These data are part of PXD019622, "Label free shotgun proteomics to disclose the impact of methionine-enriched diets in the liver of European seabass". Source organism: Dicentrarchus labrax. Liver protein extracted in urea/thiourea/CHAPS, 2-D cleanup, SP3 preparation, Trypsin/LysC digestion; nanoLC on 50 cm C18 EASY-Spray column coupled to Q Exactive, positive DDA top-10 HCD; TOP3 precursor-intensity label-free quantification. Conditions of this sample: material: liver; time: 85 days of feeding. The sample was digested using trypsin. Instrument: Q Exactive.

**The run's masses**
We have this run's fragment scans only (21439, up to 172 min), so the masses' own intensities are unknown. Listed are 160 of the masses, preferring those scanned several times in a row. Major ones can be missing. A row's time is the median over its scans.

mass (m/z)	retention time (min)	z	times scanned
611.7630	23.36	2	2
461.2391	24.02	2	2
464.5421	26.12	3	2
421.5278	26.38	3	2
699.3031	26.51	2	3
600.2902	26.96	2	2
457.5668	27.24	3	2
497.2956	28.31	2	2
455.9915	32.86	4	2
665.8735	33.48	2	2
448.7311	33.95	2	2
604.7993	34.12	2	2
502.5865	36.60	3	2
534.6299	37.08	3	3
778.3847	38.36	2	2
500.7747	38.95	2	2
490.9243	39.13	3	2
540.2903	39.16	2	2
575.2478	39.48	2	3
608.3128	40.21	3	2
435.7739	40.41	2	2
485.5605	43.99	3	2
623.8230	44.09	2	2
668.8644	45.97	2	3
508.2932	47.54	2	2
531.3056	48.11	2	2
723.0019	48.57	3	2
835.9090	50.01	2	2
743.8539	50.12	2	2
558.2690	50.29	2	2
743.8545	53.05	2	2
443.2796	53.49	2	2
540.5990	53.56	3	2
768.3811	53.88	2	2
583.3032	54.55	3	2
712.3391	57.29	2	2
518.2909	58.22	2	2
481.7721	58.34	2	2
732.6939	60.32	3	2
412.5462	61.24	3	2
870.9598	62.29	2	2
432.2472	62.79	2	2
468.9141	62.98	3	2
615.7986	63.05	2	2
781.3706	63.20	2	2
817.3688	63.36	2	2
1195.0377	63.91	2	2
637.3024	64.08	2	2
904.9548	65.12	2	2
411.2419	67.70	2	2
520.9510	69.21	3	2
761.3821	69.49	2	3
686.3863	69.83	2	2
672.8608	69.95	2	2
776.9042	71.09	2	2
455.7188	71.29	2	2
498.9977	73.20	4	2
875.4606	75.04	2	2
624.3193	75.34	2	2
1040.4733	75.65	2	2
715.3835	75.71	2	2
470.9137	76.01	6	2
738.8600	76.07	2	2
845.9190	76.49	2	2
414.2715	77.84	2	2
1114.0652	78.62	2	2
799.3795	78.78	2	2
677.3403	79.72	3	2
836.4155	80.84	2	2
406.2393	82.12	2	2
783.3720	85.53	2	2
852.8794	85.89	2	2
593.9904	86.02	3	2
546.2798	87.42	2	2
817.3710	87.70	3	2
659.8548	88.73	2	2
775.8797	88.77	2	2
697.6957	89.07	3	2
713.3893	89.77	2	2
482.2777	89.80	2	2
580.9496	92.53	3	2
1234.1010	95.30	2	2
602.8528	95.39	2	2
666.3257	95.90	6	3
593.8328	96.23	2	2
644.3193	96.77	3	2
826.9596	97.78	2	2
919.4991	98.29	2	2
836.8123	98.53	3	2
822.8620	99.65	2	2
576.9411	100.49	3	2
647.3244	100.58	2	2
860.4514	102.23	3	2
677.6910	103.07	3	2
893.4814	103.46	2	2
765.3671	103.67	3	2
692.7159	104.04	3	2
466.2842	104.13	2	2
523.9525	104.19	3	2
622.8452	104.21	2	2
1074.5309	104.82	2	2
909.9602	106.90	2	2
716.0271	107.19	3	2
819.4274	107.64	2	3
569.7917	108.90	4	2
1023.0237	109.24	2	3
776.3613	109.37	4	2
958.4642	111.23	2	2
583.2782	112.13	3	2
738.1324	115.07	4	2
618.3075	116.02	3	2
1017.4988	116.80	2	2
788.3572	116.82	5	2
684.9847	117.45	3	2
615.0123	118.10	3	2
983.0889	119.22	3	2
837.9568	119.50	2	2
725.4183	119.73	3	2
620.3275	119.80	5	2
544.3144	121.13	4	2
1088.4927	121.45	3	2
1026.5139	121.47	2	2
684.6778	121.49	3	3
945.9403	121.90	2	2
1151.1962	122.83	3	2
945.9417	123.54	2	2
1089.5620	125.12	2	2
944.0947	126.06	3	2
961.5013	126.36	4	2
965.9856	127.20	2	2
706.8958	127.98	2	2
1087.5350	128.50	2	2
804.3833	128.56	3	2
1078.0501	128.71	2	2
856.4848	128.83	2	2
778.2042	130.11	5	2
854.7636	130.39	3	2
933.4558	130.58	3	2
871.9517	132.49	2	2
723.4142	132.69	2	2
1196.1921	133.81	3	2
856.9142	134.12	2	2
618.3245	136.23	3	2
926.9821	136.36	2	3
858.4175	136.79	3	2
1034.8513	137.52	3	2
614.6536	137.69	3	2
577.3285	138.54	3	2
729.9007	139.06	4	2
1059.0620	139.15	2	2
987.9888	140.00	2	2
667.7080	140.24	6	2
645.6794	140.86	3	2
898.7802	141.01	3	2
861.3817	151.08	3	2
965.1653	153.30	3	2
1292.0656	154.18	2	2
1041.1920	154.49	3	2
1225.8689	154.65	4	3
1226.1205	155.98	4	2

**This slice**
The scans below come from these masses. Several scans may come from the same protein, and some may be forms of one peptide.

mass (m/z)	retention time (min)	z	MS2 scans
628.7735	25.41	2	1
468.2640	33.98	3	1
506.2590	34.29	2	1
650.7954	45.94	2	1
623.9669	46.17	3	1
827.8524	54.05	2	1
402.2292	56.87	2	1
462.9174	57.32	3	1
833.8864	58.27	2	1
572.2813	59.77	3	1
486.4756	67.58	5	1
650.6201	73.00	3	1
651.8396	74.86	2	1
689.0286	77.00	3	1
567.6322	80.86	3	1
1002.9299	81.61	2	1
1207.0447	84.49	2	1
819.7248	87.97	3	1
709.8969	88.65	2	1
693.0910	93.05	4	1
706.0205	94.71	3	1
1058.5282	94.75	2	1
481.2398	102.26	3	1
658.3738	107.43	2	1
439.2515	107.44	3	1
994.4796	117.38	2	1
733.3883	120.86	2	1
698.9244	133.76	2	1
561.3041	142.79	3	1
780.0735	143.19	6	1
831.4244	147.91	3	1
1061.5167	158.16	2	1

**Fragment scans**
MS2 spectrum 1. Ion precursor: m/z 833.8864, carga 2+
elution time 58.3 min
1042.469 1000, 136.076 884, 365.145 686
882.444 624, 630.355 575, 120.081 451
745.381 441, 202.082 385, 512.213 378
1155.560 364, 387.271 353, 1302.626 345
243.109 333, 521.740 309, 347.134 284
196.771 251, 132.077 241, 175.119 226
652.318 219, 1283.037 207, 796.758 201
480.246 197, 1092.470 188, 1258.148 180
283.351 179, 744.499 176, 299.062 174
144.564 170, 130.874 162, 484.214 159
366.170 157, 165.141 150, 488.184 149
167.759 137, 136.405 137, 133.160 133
Marked peaks: 175.12: y1 +R, 387.27: y3 +VI, 630.36: y5 +QD, 745.38: y6 +D, 882.44: y7 +H, 1042.47: y8 +C[Carbamidomethyl], 521.74: y8^2+, 1155.56: y9 +I, 1302.63: y10 +F, 202.08: b2 +NS, 365.15: b3 +Y, 512.21: b4 +F, 347.13: b3-H2O, 120.08: immonium F, 136.08: immonium Y
Proposed peptide: NSYFIC[Carbamidomethyl]HDQDVIR
How sure: very high
Protein: Phosphoglucomutase 2 (pgm2, A0A8C4IV70)

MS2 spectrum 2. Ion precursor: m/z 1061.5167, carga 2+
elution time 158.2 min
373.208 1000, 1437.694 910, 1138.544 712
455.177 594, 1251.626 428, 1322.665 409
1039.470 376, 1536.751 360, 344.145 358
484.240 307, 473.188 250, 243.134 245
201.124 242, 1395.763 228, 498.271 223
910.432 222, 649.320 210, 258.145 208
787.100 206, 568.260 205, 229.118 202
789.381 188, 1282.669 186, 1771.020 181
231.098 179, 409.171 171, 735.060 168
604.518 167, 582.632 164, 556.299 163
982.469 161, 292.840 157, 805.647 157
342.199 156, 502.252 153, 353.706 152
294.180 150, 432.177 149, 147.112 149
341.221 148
Marked peaks: 147.11: y1 +K, 373.21: y3 +PE, 502.25: y4 +E, 649.32: y5 +F, 910.43: y7 +NF, 1039.47: y8 +E, 1138.54: y9 +V, 1251.63: y10 +I, 1322.67: y11 +A, 1437.69: y12 +D, 1536.75: y13 +V, 243.13: b2 +EL, 473.19: b4 +DD, 258.15: y2-H2O, 484.24: y4-H2O, 455.18: b4-H2O, 568.26: b5-H2O, 201.12: internal LD-CO, 229.12: internal LD, 344.15: internal LDD
Proposed peptide: ELDDLVDAIVENFFEPEK
How sure: very high
Protein: Phosphoglucomutase 2 (pgm2, A0A8C4IV70)

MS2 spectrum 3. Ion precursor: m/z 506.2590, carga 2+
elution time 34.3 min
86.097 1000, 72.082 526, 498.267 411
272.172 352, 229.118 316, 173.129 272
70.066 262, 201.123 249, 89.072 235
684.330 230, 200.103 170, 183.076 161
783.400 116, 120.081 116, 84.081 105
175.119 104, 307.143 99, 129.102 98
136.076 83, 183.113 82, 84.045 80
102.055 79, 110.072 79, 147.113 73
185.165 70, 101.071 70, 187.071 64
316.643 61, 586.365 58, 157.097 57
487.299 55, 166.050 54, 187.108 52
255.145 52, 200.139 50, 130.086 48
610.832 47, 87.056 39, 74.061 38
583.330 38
Marked peaks: 175.12: y1 +R, 272.17: y2 +P, 498.27: y4 +PE, 684.33: y6 +GE, 783.40: y7 +V, 229.12: b2 +ID, 255.15: y2-NH3, 201.12: a2, 129.10: internal VG-CO, 157.10: internal VG, 187.07: internal GE, 70.07: immonium P, 72.08: immonium V, 84.05: immonium E-H2O, 86.10: immonium L/I, 102.06: immonium E
Proposed peptide: IDVGEPEPR
How sure: very high
Protein: Tyrosine--tRNA ligase (yars1, A0A8C4F954)

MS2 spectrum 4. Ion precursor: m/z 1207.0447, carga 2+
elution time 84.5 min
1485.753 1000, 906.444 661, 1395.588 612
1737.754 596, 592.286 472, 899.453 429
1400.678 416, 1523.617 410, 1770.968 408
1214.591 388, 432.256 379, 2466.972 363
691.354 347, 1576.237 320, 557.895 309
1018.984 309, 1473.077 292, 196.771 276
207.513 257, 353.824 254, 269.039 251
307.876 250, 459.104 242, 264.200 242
Marked peaks: 432.26: y4, 592.29: y5 +C[Carbamidomethyl], 691.35: y6 +V, 906.44: y8 +SQ, 1523.62: y13, 1737.75: y15 +TL
Proposed peptide: VLGENYTLEDEEDSQVC[Carbamidomethyl]TVGR
How sure: high
Protein: 116 kDa U5 small nuclear ribonucleoprotein component (eftud2, A0A8C4NSU7)

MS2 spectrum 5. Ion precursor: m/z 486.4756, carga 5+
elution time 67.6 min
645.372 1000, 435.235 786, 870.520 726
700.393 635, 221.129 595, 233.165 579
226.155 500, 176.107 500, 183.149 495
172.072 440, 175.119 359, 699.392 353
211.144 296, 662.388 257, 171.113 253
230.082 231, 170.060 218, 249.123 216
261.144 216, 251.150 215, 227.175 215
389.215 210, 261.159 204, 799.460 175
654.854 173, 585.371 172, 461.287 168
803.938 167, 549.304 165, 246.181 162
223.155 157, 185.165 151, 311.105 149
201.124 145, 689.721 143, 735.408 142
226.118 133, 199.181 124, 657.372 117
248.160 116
Marked peaks: 175.12: y1 +R, 435.24: y3 +PY, 645.37: y5 +PI, 870.52: y7 +PK, 735.41: y12^2+, 803.94: y13^2+ +H, 657.37: y16^3+ +LLH, 689.72: y17^3+ +P, 261.16: b2 +IF, 233.17: a2, 461.29: internal PLLH
Proposed peptide: IFTPLLHHIDNEKPKPIPYR
How sure: high
Protein: Glucose-6-phosphate 1-dehydrogenase (A0A8C4NZR9)

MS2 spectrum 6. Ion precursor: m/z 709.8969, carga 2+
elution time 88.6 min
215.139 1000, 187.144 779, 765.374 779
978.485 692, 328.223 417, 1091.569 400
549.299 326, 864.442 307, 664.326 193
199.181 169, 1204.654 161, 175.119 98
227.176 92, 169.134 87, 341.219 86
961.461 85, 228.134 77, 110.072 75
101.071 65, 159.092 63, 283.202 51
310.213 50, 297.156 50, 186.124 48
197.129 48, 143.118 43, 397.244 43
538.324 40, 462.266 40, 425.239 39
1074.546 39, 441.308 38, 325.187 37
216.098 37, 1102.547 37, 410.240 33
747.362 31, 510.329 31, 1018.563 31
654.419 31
Marked peaks: 175.12: y1 +R, 462.27: y4 +SSI, 549.30: y5 +S, 664.33: y6 +D, 765.37: y7 +T, 864.44: y8 +V, 978.49: y9 +N, 1091.57: y10 +L, 1204.65: y11 +L, 215.14: b2 +TL, 328.22: b3 +L, 441.31: b4 +L, 654.42: b6 +NV, 747.36: y7-H2O, 961.46: y9-NH3, 1074.55: y10-NH3, 197.13: b2-H2O, 310.21: b3-H2O, 538.32: b5-NH3, 187.14: a2, 199.18: internal LL-CO, 227.18: internal LL, 228.13: internal LN, 341.22: internal LLN
Proposed peptide: TLLLNVTDSSSIR
How sure: very high
Protein: Retinol dehydrogenase 1 (rdh1, A0A8C4IL34)

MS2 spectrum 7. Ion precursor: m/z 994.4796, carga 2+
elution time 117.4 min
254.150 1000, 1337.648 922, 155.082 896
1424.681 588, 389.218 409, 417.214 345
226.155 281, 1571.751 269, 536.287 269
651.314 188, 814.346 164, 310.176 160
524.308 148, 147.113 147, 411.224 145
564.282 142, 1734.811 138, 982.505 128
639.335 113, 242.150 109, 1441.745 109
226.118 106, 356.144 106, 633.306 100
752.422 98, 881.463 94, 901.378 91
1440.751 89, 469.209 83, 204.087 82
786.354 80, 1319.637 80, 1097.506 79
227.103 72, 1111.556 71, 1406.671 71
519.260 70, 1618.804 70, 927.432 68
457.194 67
Marked peaks: 147.11: y1 +K, 310.18: y2 +Y, 411.22: y3 +T, 524.31: y4 +L, 639.34: y5 +D, 752.42: y6 +L, 881.46: y7 +E, 982.51: y8 +T, 1111.56: y9 +E, 1337.65: y11 +PE, 1424.68: y12 +S, 1571.75: y13 +F, 1734.81: y14 +Y, 155.08: b2 +PG, 254.15: b3 +V, 417.21: b4 +Y, 564.28: b5 +F, 651.31: b6 +S, 1319.64: y11-H2O, 1406.67: y12-H2O, 633.31: b6-H2O, 226.16: a3, 389.22: a4, 536.29: a5, 227.10: internal PE, 356.14: internal PEE, 457.19: internal PEET
Proposed peptide: PGVYFSPEETELDLTYK
How sure: very high
Protein: Glucose-6-phosphate 1-dehydrogenase (A0A8C4NZR9)

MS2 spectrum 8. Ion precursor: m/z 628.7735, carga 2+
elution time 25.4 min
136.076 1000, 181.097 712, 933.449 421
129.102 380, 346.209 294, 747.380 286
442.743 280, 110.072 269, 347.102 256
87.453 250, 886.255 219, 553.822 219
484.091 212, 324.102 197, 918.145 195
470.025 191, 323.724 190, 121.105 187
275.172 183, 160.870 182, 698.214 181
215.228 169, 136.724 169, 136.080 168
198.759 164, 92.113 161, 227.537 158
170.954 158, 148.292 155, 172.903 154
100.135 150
Marked peaks: 275.17: y3 +GAK, 346.21: y4 +A, 747.38: y7 +C[Carbamidomethyl]IQ, 933.45: y9 +GE, 324.10: b2 +YC[Carbamidomethyl], 129.10: y1-H2O, 347.10: internal C[Carbamidomethyl]GE, 136.08: immonium Y
Proposed peptide: YC[Carbamidomethyl]GEC[Carbamidomethyl]IQAGAK
How sure: high
Protein: Integrin beta (ITGB1, A0A8C4DF75)

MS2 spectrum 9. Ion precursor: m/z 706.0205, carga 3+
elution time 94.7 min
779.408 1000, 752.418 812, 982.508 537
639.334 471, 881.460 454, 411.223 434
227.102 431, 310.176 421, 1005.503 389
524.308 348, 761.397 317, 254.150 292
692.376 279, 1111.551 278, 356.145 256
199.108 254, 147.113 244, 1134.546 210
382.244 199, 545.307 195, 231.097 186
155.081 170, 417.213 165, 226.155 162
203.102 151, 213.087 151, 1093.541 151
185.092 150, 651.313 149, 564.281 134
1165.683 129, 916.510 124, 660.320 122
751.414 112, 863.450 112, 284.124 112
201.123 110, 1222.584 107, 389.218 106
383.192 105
Against scan 7, the neutral mass is about 128.10 Da heavier. Shared peaks include scan 7's y2, y3, y4, y5, y6, y7, y8 and y9. Moved by the same mass: that scan's b3 to 382.24 (b4 here), b4 to 545.31 (b5 here), b5 to 692.38 (b6 here), b6 to 779.41 (b7 here).
Marked peaks: 147.11: y1 +K, 310.18: y2 +Y, 411.22: y3 +T, 524.31: y4 +L, 639.33: y5 +D, 752.42: y6 +L, 881.46: y7 +E, 982.51: y8 +T, 1111.55: y9 +E, 226.16: b2 +KP, 382.24: b4 +GV, 545.31: b5 +Y, 692.38: b6 +F, 779.41: b7 +S, 1005.50: b9 +PE, 1134.55: b10 +E, 863.45: y7-H2O, 1093.54: y9-H2O, 1222.58: y10-H2O, 660.32: y11-H2O^2+, 761.40: b7-H2O, 751.41: a7, 155.08: internal PG, 185.09: internal SP, 199.11: internal PE-CO, 203.10: internal ET-CO, 213.09: internal ET-H2O, 227.10: internal PE, 231.10: internal ET, 254.15: internal PGV, 356.15: internal PEE, 417.21: internal PGVY, 564.28: internal PGVYF, 651.31: internal PGVYFS
Proposed peptide: KPGVYFSPEETELDLTYK
How sure: very high
Protein: Glucose-6-phosphate 1-dehydrogenase (A0A8C4NZR9)

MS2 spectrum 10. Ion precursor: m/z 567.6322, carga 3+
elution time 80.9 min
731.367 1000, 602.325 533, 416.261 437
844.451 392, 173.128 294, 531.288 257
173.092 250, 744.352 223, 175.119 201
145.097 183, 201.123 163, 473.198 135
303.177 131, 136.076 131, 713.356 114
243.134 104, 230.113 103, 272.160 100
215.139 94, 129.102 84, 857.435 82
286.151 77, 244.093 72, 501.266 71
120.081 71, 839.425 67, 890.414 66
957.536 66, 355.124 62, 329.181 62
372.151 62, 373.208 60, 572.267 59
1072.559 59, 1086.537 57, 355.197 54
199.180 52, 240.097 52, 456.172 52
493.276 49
Marked peaks: 175.12: y1 +R, 303.18: y2 +Q, 416.26: y3 +L, 531.29: y4 +D, 602.33: y5 +A, 731.37: y6 +E, 844.45: y7 +I, 957.54: y8 +L, 1072.56: y9 +D, 173.09: b2 +TA, 272.16: b3 +V, 373.21: b4 +T, 501.27: b5 +Q, 744.35: b7 +QD, 857.44: b8 +L, 286.15: y2-NH3, 713.36: y6-H2O, 355.20: b4-H2O, 839.43: b8-H2O, 145.10: a2, 173.13: internal VT-CO, 201.12: internal VT, 215.14: internal IE-CO, 230.11: internal TQ, 243.13: internal IE, 244.09: internal QD, 329.18: internal VTQ, 372.15: internal QQD, 473.20: internal TQQD
Proposed peptide: TAVTQQDLIEADLQR
How sure: very high
Protein: Retinol dehydrogenase 1 (rdh1, A0A8C4IL34)

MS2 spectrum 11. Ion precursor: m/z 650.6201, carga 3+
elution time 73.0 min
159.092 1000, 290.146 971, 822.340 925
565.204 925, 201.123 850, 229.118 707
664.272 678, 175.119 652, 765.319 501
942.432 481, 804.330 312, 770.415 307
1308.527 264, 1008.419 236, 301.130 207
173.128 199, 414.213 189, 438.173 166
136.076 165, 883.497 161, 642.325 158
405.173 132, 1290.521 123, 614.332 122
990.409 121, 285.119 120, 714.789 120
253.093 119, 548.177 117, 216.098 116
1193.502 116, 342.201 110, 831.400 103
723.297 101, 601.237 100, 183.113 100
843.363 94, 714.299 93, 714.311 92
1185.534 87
Marked peaks: no assignments
Proposed peptide: unidentified

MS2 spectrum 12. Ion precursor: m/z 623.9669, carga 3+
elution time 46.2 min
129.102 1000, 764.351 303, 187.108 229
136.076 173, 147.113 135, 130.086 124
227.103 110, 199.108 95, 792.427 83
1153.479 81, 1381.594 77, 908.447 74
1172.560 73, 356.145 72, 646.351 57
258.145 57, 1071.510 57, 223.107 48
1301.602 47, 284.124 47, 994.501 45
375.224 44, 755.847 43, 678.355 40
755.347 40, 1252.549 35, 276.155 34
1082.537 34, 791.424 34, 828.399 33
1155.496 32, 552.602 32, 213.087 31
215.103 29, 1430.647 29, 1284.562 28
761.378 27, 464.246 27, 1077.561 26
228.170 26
Marked peaks: 147.11: y1 +K, 276.16: y2 +E, 375.22: y3 +V, 646.35: y5 +RD, 761.38: y6 +D, 908.45: y7 +F, 1071.51: y8 +Y, 1172.56: y9 +T, 1301.60: y10 +E, 1430.65: y11 +E, 764.35: y12^2+ +P, 828.40: y13^2+ +K, 552.60: y13^3+, 215.10: b2 +DV, 129.10: y1-H2O, 130.09: y1-NH3, 258.15: y2-H2O, 755.35: y12-H2O^2+, 187.11: a2, 199.11: internal PE-CO, 227.10: internal PE, 228.17: internal VK, 356.15: internal PEE, 136.08: immonium Y, 755.85: y12-H2O^2+ 13C
Proposed peptide: DVKPEETYFDRDVEK
How sure: very high
Protein: Hydroxymethylglutaryl-CoA synthase (hmgcs1, A0A8P4K822)

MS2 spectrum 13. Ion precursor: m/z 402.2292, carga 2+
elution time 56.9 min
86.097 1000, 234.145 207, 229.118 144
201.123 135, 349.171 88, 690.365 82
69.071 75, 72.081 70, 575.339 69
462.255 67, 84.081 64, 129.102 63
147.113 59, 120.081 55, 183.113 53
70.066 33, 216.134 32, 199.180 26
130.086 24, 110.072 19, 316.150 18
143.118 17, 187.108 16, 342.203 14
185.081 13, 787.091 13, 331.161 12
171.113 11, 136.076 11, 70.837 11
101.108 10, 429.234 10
Marked peaks: 147.11: y1 +K, 234.15: y2 +S, 349.17: y3 +D, 462.26: y4 +L, 575.34: y5 +L, 690.37: y6 +D, 229.12: b2 +ID, 342.20: b3 +L, 129.10: y1-H2O, 130.09: y1-NH3, 216.13: y2-H2O, 331.16: y3-H2O, 201.12: a2, 316.15: internal LDS, 429.23: internal LLDS, 84.08: immonium K-NH3, 86.10: immonium L/I, 101.11: immonium K
Proposed peptide: IDLLDSK
How sure: very high
Protein: Tyrosine--tRNA ligase (yars1, A0A8C4F954)

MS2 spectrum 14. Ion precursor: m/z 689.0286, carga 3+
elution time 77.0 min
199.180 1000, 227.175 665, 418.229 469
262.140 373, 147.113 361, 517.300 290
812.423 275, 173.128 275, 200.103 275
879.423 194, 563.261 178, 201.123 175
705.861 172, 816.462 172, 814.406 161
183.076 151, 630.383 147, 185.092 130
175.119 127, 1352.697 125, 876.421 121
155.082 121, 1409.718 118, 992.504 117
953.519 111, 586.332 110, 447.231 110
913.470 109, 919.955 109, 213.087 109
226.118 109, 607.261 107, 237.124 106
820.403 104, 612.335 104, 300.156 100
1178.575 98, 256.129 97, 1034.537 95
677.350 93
Marked peaks: 147.11: y1 +K, 262.14: y2 +D, 418.23: y4 +GV, 517.30: y5 +V, 630.38: y6 +L, 816.46: y7 +W, 953.52: y8 +H, 1352.70: y12, 1409.72: y13 +G, 820.40: y15^2+ +TE, 919.96: y17^2+ +AQ, 227.18: b2 +IL, 199.18: a2, 155.08: internal GP, 185.09: internal PS, 200.10: internal AQ
Proposed peptide: ILAQTEGPSTNHWLVGVDK
How sure: very high
Protein: N-acetyl-D-glucosamine kinase (nagk, A0A8C4EFB0)

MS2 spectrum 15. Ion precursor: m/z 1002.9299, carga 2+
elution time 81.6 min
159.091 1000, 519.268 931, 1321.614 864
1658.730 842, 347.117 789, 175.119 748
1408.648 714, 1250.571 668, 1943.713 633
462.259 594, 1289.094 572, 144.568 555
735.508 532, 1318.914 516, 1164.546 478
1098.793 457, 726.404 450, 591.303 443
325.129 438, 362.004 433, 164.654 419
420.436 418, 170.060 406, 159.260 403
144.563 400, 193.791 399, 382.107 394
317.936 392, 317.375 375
Marked peaks: 175.12: y1 +R, 519.27: y4 +SAW, 1250.57: y11, 1321.61: y12 +A, 1408.65: y13 +S, 1658.73: y15 +SY, 347.12: b2 +WC[Carbamidomethyl], 159.09: immonium W
Proposed peptide: WC[Carbamidomethyl]SYSASNNSTIDSAWR
How sure: high
Protein: E3 ubiquitin-protein ligase HUWE1 (huwe1, A0A8C4I1S7)

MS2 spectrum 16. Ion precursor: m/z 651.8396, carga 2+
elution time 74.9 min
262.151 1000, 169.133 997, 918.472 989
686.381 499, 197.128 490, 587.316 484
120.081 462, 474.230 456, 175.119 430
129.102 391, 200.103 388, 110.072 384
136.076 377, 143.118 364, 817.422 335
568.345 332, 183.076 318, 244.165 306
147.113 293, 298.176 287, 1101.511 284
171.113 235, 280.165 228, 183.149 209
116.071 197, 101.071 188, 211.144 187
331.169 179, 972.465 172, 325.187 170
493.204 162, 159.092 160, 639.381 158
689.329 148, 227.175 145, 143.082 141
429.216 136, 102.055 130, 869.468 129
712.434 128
Marked peaks: 175.12: y1 +R, 262.15: y2 +S, 474.23: y4 +PD, 587.32: y5 +L, 686.38: y6 +V, 817.42: y7 +M, 918.47: y8 +T, 280.17: internal TPV-H2O, 298.18: internal TPV, 429.22: internal PVTM
Proposed peptide: STPVTMVLPDSR
How sure: very high
Protein: 116 kDa U5 small nuclear ribonucleoprotein component (eftud2, A0A8C4NSU7)

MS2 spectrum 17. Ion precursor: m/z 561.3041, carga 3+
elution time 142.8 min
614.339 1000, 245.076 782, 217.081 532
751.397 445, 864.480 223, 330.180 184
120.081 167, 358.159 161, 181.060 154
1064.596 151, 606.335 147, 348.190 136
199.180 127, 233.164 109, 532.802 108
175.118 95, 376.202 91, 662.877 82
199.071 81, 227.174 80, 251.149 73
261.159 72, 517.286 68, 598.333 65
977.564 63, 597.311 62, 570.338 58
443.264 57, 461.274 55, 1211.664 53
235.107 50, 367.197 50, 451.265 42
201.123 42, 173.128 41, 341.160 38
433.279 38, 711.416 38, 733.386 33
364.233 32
Marked peaks: no assignments
Proposed peptide: none found

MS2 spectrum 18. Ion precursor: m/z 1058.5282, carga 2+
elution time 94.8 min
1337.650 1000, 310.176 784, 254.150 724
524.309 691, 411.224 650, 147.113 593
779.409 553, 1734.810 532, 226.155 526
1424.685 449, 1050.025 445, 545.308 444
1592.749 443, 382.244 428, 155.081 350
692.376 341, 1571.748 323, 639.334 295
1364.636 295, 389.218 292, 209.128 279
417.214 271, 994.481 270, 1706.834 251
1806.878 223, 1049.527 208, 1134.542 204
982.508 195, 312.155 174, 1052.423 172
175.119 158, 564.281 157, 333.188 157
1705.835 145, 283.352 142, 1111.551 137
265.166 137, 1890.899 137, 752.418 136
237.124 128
The same neutral mass as scan 9, in a different charge state and at about the same time. The peaks in common include scan 9's y1, y2, y3, y4, y5, y6, y8 and y9.
Marked peaks: 147.11: y1 +K, 310.18: y2 +Y, 411.22: y3 +T, 524.31: y4 +L, 639.33: y5 +D, 752.42: y6 +L, 982.51: y8 +TE, 1111.55: y9 +E, 1337.65: y11 +PE, 1424.69: y12 +S, 1571.75: y13 +F, 1734.81: y14 +Y, 1890.90: y16 +GV, 994.48: y17^2+ +P, 226.16: b2 +KP, 382.24: b4 +GV, 545.31: b5 +Y, 692.38: b6 +F, 779.41: b7 +S, 1134.54: b10 +PEE, 1364.64: b12 +TE, 1592.75: b14 +LD, 1705.84: b15 +L, 1806.88: b16 +T, 209.13: b2-NH3, 265.17: b3-H2O, 1049.53: prec-H2O^2+, 155.08: internal PG, 254.15: internal PGV, 417.21: internal PGVY, 564.28: internal PGVYF, 1050.03: prec-H2O^2+ 13C, 1706.83: b15 13C
Proposed peptide: KPGVYFSPEETELDLTYK
How sure: very high
Protein: Glucose-6-phosphate 1-dehydrogenase (A0A8C4NZR9)

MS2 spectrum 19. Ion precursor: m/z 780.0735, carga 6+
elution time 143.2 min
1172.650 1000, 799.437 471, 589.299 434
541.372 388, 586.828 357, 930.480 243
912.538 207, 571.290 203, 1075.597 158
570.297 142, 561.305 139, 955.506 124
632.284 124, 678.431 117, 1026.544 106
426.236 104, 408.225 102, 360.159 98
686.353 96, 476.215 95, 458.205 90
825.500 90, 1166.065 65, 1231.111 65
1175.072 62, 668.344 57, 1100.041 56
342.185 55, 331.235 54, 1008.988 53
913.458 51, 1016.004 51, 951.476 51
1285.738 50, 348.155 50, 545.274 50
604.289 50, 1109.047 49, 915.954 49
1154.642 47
Marked peaks: no assignments
Proposed peptide: no peptide assigned

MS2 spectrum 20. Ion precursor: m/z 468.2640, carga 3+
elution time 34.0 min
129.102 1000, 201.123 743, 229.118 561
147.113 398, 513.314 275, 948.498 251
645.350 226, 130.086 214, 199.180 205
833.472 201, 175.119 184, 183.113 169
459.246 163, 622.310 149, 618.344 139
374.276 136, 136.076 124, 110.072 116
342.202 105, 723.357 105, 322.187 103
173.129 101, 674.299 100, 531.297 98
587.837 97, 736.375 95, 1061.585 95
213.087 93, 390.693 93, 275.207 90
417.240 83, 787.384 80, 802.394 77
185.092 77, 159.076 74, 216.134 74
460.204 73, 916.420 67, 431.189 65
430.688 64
Compared with scan 13, the neutral mass is about 599.33 Da heavier. The peaks in common include that scan's b2, b3 and y1. Moved by the same mass: scan 13's y2 to 833.47 (y7 here), y3 to 948.50 (y8 here), y4 to 1061.59 (y9 here).
Marked peaks: 147.11: y1 +K, 275.21: y2 +K, 374.28: y3 +V, 618.34: y5 +ED, 833.47: y7 +SK, 417.24: y7^2+, 948.50: y8 +D, 1061.59: y9 +L, 531.30: y9^2+, 587.84: y10^2+ +L, 645.35: y11^2+ +D, 229.12: b2 +ID, 342.20: b3 +L, 129.10: y1-H2O, 130.09: y1-NH3, 201.12: a2, 216.13: internal SK, 460.20: internal DSKE
Proposed peptide: IDLLDSKEDVKK
How sure: very high
Protein: Tyrosine--tRNA ligase (yars1, A0A8C4F954)

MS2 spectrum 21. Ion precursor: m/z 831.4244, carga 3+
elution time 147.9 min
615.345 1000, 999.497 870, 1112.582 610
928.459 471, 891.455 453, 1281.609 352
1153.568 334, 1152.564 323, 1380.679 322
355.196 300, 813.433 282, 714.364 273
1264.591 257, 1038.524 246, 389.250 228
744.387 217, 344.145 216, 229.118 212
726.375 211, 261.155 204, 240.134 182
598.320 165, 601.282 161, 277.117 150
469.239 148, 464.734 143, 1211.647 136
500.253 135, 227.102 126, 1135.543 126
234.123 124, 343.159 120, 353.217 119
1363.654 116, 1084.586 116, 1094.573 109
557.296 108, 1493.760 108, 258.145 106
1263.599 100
Marked peaks: 261.16: y2 +NK, 389.25: y3 +K, 615.35: y5 +PE, 744.39: y6 +E, 891.46: y7 +F, 1038.52: y8 +F, 1152.56: y9 +N, 1281.61: y10 +E, 1380.68: y11 +V, 1493.76: y12 +I, 258.15: b2 +KE, 601.28: b5 +LDD, 714.36: b6 +L, 813.43: b7 +V, 928.46: b8 +D, 464.73: b8^2+, 999.50: b9 +A, 500.25: b9^2+, 1112.58: b10 +I, 1211.65: b11 +V, 598.32: y5-NH3, 726.38: y6-H2O, 1135.54: y9-NH3, 1263.60: y10-H2O, 1264.59: y10-NH3, 1363.65: y11-NH3, 240.13: b2-H2O, 353.22: b3-H2O, 1094.57: b10-H2O, 1084.59: a10, 227.10: internal EP, 229.12: internal LD, 277.12: internal FE, 343.16: internal VEN, 344.15: internal LDD, 355.20: internal PEK, 469.24: internal PEKN, 1153.57: y9 13C
Proposed peptide: KELDDLVDAIVENFFEPEKNK
How sure: very high
Protein: Phosphoglucomutase 2 (pgm2, A0A8C4IV70)

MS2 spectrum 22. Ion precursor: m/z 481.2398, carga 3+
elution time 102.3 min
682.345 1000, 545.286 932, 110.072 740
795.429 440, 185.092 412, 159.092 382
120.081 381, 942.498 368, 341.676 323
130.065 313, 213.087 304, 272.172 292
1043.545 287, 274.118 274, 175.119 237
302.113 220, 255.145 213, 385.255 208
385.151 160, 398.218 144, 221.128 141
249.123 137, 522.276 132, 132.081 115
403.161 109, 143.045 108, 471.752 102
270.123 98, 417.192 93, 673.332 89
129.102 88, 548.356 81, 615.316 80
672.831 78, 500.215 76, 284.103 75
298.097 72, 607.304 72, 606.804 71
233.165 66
Marked peaks: 175.12: y1 +R, 272.17: y2 +P, 385.26: y3 +L, 545.29: y4 +C[Carbamidomethyl], 682.35: y5 +H, 341.68: y5^2+, 795.43: y6 +L, 398.22: y6^2+, 942.50: y7 +F, 471.75: y7^2+, 1043.55: y8 +T, 522.28: y8^2+, 615.32: y9^2+ +W, 672.83: y10^2+ +D, 213.09: b2 +PD, 500.22: b4 +WT, 255.15: y2-NH3, 606.80: y9-NH3^2+, 185.09: a2, 221.13: internal TF-CO, 249.12: internal TF, 274.12: internal DW-CO, 298.10: internal HC[Carbamidomethyl], 302.11: internal DW, 385.15: internal DWT-H2O, 403.16: internal DWT, 110.07: immonium H, 120.08: immonium F, 159.09: immonium W, 607.30: y9-NH3^2+ 13C, 673.33: y10^2+ 13C
Proposed peptide: PDWTFLHC[Carbamidomethyl]LPR
How sure: very high
Protein: ornithine carbamoyltransferase (A0A8P4GFH9)

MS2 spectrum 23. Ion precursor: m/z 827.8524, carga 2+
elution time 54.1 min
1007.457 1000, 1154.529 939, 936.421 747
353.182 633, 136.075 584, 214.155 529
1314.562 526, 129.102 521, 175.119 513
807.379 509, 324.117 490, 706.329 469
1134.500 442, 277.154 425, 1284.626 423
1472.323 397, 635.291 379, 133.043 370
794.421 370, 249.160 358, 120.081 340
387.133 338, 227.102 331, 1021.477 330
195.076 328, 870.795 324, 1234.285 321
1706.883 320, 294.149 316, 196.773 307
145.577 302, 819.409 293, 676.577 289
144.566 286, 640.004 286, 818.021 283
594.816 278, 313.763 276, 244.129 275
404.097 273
Marked peaks: 175.12: y1 +R, 635.29: y5, 706.33: y6 +A, 807.38: y7 +T, 936.42: y8 +E, 1007.46: y9 +A, 1154.53: y10 +F, 1314.56: y11 +C[Carbamidomethyl], 195.08: b2-NH3, 324.12: b3-NH3, 387.13: internal PEC[Carbamidomethyl], 120.08: immonium F, 133.04: immonium C(cam)
Proposed peptide: NPEC[Carbamidomethyl]FAETASNC[Carbamidomethyl]VR
How sure: very high
Protein: E3 ubiquitin-protein ligase HUWE1 (huwe1, A0A8C4I1S7)

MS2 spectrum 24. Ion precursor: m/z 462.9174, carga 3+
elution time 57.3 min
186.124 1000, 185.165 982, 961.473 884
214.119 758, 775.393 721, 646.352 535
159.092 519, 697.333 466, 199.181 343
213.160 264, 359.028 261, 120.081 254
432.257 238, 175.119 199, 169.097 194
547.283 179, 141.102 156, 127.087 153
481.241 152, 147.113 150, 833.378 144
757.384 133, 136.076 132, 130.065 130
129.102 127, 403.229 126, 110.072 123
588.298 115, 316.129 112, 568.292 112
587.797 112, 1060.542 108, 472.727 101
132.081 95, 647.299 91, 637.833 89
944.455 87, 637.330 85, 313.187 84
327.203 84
Marked peaks: 147.11: y1 +K, 432.26: y3 +RE, 547.28: y4 +D, 646.35: y5 +V, 775.39: y6 +E, 961.47: y7 +W, 481.24: y7^2+, 1060.54: y8 +V, 587.80: y9^2+ +N, 637.33: y10^2+ +V, 213.16: b2 +IV, 327.20: b3 +N, 129.10: y1-H2O, 757.38: y6-H2O, 944.46: y7-NH3, 472.73: y7-NH3^2+, 185.17: a2, 186.12: internal VN-CO, 214.12: internal VN, 313.19: internal VNV, 316.13: internal WE, 159.09: immonium W, 588.30: y9^2+ 13C, 637.83: y10^2+ 13C
Proposed peptide: IVNVWEVDREK
How sure: very high
Protein: Poly [ADP-ribose] polymerase (A0A8P4FXR8)

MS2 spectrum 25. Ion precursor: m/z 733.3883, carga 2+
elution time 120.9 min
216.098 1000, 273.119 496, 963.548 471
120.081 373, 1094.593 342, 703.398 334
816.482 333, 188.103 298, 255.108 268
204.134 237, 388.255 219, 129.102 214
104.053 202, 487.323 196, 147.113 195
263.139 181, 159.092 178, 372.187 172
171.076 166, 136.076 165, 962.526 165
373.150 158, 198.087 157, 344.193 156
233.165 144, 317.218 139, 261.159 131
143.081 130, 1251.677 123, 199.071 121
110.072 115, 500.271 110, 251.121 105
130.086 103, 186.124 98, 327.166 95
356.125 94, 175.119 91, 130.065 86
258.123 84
Marked peaks: 147.11: y1 +K, 204.13: y2 +G, 317.22: y3 +L, 388.26: y4 +A, 487.32: y5 +V, 703.40: y7 +SE, 816.48: y8 +L, 963.55: y9 +F, 1094.59: y10 +M, 216.10: b2 +NT, 273.12: b3 +G, 372.19: b4 +V, 129.10: y1-H2O, 130.09: y1-NH3, 186.12: y2-H2O, 198.09: b2-H2O, 199.07: b2-NH3, 255.11: b3-H2O, 188.10: a2, 344.19: a4, 233.17: internal FL-CO, 261.16: internal FL, 104.05: immonium M, 120.08: immonium F
Proposed peptide: NTGVMFLSEVALGK
How sure: very high
Protein: Poly [ADP-ribose] polymerase (A0A8P4FXR8)

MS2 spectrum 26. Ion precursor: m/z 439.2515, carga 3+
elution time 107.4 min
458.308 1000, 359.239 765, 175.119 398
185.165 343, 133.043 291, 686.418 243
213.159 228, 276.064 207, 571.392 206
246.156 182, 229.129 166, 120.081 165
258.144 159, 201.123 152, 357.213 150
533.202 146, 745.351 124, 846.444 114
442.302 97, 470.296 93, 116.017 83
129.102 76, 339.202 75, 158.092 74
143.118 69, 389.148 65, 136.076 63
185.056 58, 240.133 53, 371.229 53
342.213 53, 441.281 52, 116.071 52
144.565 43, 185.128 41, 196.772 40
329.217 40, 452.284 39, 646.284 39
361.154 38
Marked peaks: 175.12: y1 +R, 246.16: y2 +A, 359.24: y3 +L, 458.31: y4 +V, 571.39: y5 +I, 686.42: y6 +D, 846.44: y7 +C[Carbamidomethyl], 213.16: b2 +VL, 357.21: b4 +SG, 470.30: b5 +L, 745.35: b7 +C[Carbamidomethyl]D, 158.09: y1-NH3, 229.13: y2-NH3, 342.21: y3-NH3, 441.28: y4-NH3, 339.20: b4-H2O, 452.28: b5-H2O, 185.17: a2, 329.22: a4, 442.30: a5, 185.13: internal LA, 201.12: internal LS, 240.13: internal LSG-H2O, 258.14: internal LSG, 276.06: internal C[Carbamidomethyl]D, 371.23: internal LSGL, 389.15: internal LC[Carbamidomethyl]D, 133.04: immonium C(cam)
Proposed peptide: VLSGLC[Carbamidomethyl]DIVLAR
How sure: very high
Protein: ornithine carbamoyltransferase (A0A8P4GFH9)

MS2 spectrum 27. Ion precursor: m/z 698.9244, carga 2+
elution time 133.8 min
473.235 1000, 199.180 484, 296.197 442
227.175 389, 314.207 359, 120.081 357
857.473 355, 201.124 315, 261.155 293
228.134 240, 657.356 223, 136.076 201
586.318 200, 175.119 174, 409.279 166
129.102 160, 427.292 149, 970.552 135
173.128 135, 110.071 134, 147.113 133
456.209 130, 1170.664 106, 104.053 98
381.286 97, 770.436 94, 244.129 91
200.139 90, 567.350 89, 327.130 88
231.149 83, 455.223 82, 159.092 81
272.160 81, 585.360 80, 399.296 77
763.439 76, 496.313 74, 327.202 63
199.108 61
Marked peaks: 147.11: y1 +K, 261.16: y2 +N, 473.24: y4 +PD, 586.32: y5 +L, 657.36: y6 +A, 770.44: y7 +I, 857.47: y8 +S, 970.55: y9 +I, 1170.66: y11 +SL, 227.18: b2 +LL, 314.21: b3 +S, 427.29: b4 +L, 129.10: y1-H2O, 244.13: y2-NH3, 455.22: y4-H2O, 456.21: y4-NH3, 296.20: b3-H2O, 409.28: b4-H2O, 199.18: a2, 399.30: a4, 173.13: internal LS-CO, 201.12: internal LS, 272.16: internal SIA, 327.13: internal PDN
Proposed peptide: LLSLISIALPDNK
How sure: very high
Protein: E3 ubiquitin-protein ligase HUWE1 (huwe1, A0A8C4I1S7)

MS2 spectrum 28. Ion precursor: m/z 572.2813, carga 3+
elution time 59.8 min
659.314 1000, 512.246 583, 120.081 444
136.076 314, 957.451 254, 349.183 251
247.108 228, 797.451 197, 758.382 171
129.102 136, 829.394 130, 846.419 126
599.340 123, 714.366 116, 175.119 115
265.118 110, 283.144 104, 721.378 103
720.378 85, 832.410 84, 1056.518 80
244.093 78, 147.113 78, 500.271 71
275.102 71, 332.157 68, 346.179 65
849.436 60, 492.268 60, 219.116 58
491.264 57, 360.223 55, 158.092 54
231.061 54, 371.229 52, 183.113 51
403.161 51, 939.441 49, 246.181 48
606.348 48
Marked peaks: 175.12: y1 +R, 349.18: y3 +SS, 512.25: y4 +Y, 659.31: y5 +F, 758.38: y6 +V, 371.23: b3 +KLE, 500.27: b4 +E, 599.34: b5 +V, 714.37: b6 +D, 829.39: b7 +D, 957.45: b8 +Q, 1056.52: b9 +V, 158.09: y1-NH3, 332.16: y3-NH3, 939.44: b8-H2O, 231.06: internal DD, 244.09: internal DQ, 120.08: immonium F, 136.08: immonium Y
Proposed peptide: KLEEVDDQVFYSSR
How sure: very high
Protein: ornithine carbamoyltransferase (A0A8P4GFH9)

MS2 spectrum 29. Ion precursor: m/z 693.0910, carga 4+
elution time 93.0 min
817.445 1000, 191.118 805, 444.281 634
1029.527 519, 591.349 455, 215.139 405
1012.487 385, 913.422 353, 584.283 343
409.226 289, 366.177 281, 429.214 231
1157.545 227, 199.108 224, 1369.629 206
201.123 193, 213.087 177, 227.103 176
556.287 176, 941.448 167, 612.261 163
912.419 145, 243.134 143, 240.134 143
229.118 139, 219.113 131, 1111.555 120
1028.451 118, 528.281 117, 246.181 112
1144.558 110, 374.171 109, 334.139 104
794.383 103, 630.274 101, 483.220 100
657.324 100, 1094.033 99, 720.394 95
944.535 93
Marked peaks: 246.18: y2 +VK, 444.28: y4 +PT, 591.35: y5 +F, 720.39: y6 +E, 817.45: y7 +P, 409.23: y7^2+, 1029.53: y9 +PD, 1144.56: y10 +D, 219.11: b2 +AF, 334.14: b3 +D, 584.28: b5 +LH, 941.45: b8 +PPY, 1012.49: b9 +A, 1111.56: b10 +V, 556.29: b10^2+, 1369.63: b12 +EE, 429.21: b4-H2O, 191.12: a2, 199.11: internal PT, 201.12: internal TV, 213.09: internal DP, 227.10: internal PE, 229.12: internal DL, 366.18: internal DLH, 374.17: internal PEF, 528.28: internal PPYAV, 657.32: internal PPYAVE
Proposed peptide: AFDLHPPYAVEEQKDPDPEFPTVK
How sure: very high
Protein: Phosphoglucomutase 2 (pgm2, A0A8C4IV70)

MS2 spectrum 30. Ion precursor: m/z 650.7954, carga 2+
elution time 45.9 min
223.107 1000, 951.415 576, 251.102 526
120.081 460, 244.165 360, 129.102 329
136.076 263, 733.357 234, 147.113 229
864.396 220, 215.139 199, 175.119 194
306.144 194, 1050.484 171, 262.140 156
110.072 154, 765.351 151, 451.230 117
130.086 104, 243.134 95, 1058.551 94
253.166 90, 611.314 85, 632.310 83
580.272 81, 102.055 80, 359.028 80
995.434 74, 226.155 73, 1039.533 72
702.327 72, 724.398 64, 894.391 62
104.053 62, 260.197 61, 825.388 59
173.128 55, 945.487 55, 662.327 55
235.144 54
Marked peaks: 175.12: y1 +R, 632.31: y6, 733.36: y7 +T, 864.40: y8 +M, 995.43: y9 +M, 306.14: b3 +TGF, 104.05: immonium M, 120.08: immonium F
Proposed peptide: TGFMMTGANSQR
How sure: high
Protein: Sushi domain-containing protein (A0A8C4EDL8)

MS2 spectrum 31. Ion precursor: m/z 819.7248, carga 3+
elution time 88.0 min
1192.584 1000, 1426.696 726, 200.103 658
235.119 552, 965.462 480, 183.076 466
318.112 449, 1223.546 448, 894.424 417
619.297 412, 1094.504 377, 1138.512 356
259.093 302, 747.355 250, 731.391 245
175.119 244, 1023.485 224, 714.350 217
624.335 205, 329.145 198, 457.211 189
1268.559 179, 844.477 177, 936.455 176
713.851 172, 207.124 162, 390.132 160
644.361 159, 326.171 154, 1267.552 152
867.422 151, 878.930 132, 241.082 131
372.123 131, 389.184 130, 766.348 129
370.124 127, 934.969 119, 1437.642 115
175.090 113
Marked peaks: 624.34: y5, 867.42: y7 +QD, 1192.58: y10 +PLD, 1426.70: y12 +PH, 713.85: y12^2+, 934.97: y16^2+, 200.10: b2 +AQ, 329.15: b3 +E, 183.08: b2-NH3, 326.17: internal PLD, 372.12: internal EEM-H2O, 390.13: internal EEM, 714.35: y12^2+ 13C
Proposed peptide: AQEEMIETVPHPLDQDYNSLK
How sure: high
Protein: Poly [ADP-ribose] polymerase (A0A8P4FXR8)

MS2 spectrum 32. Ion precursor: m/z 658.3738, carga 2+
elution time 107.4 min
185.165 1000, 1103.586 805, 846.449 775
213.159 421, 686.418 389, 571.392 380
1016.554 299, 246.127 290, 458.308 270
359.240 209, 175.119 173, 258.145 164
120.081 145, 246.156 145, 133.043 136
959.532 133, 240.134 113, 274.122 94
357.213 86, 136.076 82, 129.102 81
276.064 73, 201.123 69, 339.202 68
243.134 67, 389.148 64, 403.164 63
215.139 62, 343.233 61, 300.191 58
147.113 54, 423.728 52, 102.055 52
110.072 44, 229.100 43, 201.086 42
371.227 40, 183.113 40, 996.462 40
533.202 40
Same neutral mass as scan 26, in a different charge state and at about the same time. Shared peaks include that scan's b4, y1, y2, y3, y4, y5, y6 and y7.
Marked peaks: 175.12: y1 +R, 246.16: y2 +A, 359.24: y3 +L, 458.31: y4 +V, 571.39: y5 +I, 686.42: y6 +D, 846.45: y7 +C[Carbamidomethyl], 423.73: y7^2+, 959.53: y8 +L, 1016.55: y9 +G, 1103.59: y10 +S, 213.16: b2 +VL, 300.19: b3 +S, 357.21: b4 +G, 339.20: b4-H2O, 185.17: a2, 183.11: internal LS-H2O, 201.12: internal LS, 240.13: internal LSG-H2O, 246.13: internal LC[Carbamidomethyl]-CO, 258.15: internal LSG, 274.12: internal LC[Carbamidomethyl], 276.06: internal C[Carbamidomethyl]D, 371.23: internal LSGL, 389.15: internal LC[Carbamidomethyl]D, 133.04: immonium C(cam)
Proposed peptide: VLSGLC[Carbamidomethyl]DIVLAR
How sure: very high
Protein: ornithine carbamoyltransferase (A0A8P4GFH9)

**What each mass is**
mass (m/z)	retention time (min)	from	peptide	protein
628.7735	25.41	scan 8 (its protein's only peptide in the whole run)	YC[Carbamidomethyl]GEC[Carbamidomethyl]IQAGAK	ITGB1 (rests on one peptide)
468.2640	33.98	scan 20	IDLLDSKEDVKK	yars1
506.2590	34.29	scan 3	IDVGEPEPR	yars1
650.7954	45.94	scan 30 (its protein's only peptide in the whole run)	TGFMMTGANSQR	Sushi domain-containing protein (A0A8C4EDL8) (rests on one peptide)
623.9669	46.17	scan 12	DVKPEETYFDRDVEK	hmgcs1
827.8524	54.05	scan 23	NPEC[Carbamidomethyl]FAETASNC[Carbamidomethyl]VR	huwe1
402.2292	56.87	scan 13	IDLLDSK	yars1
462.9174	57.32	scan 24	IVNVWEVDREK	Poly [ADP-ribose] polymerase (A0A8P4FXR8)
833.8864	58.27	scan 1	NSYFIC[Carbamidomethyl]HDQDVIR	pgm2
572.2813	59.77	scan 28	KLEEVDDQVFYSSR	ornithine carbamoyltransferase (A0A8P4GFH9)
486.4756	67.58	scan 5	IFTPLLHHIDNEKPKPIPYR	Glucose-6-phosphate 1-dehydrogenase (A0A8C4NZR9)
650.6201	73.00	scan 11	unknown	-
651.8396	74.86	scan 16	STPVTMVLPDSR	eftud2
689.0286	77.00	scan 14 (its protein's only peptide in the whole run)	ILAQTEGPSTNHWLVGVDK	nagk (rests on one peptide)
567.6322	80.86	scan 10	TAVTQQDLIEADLQR	rdh1
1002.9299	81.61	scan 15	WC[Carbamidomethyl]SYSASNNSTIDSAWR	huwe1
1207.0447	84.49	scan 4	VLGENYTLEDEEDSQVC[Carbamidomethyl]TVGR	eftud2
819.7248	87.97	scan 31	AQEEMIETVPHPLDQDYNSLK	Poly [ADP-ribose] polymerase (A0A8P4FXR8)
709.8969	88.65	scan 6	TLLLNVTDSSSIR	rdh1
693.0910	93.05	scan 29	AFDLHPPYAVEEQKDPDPEFPTVK	pgm2
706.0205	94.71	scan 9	KPGVYFSPEETELDLTYK	Glucose-6-phosphate 1-dehydrogenase (A0A8C4NZR9)
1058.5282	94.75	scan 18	KPGVYFSPEETELDLTYK	Glucose-6-phosphate 1-dehydrogenase (A0A8C4NZR9)
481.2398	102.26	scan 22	PDWTFLHC[Carbamidomethyl]LPR	ornithine carbamoyltransferase (A0A8P4GFH9)
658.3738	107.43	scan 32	VLSGLC[Carbamidomethyl]DIVLAR	ornithine carbamoyltransferase (A0A8P4GFH9)
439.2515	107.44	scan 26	VLSGLC[Carbamidomethyl]DIVLAR	ornithine carbamoyltransferase (A0A8P4GFH9)
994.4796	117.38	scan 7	PGVYFSPEETELDLTYK	Glucose-6-phosphate 1-dehydrogenase (A0A8C4NZR9)
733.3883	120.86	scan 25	NTGVMFLSEVALGK	Poly [ADP-ribose] polymerase (A0A8P4FXR8)
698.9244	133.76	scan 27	LLSLISIALPDNK	huwe1
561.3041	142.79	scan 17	unknown	-
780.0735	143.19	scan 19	unknown	-
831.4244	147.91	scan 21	KELDDLVDAIVENFFEPEKNK	pgm2
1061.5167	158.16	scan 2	ELDDLVDAIVENFFEPEK	pgm2

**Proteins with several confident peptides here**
- Scans 1, 2, 21 and 29: 4 peptides of Phosphoglucomutase 2 (pgm2, A0A8C4IV70). These scans cover residues 271-294, 481-493 and 589-609 of its 615 residues.
- Scans 3, 13 and 20: 3 peptides of Tyrosine--tRNA ligase (yars1, A0A8C4F954). These scans cover residues 232-243 and 398-406 of its 534 residues.
- Scans 4 and 16: 2 peptides of 116 kDa U5 small nuclear ribonucleoprotein component (eftud2, A0A8C4NSU7). These scans cover residues 182-193 and 508-528 of its 971 residues.
- Scans 5, 7, 9 and 18: 3 peptides of Glucose-6-phosphate 1-dehydrogenase (A0A8C4NZR9). These scans cover residues 435-452 and 491-510 of its 542 residues.
- Scans 6 and 10: 2 peptides of Retinol dehydrogenase 1 (rdh1, A0A8C4IL34). These scans cover residues 129-141 and 261-275 of its 363 residues.
- Scans 15, 23 and 27: 3 peptides of E3 ubiquitin-protein ligase HUWE1 (huwe1, A0A8C4I1S7). These scans cover residues 1702-1718, 1967-1980 and 3623-3635 of its 4576 residues.
- Scans 22, 26, 28 and 32: 3 peptides of ornithine carbamoyltransferase (A0A8P4GFH9). These scans cover residues 104-115 and 270-294 of its 328 residues.
- Scans 24, 25 and 31: 3 peptides of Poly [ADP-ribose] polymerase (A0A8P4FXR8). These scans cover residues 302-322, 354-364 and 430-443 of its 500 residues.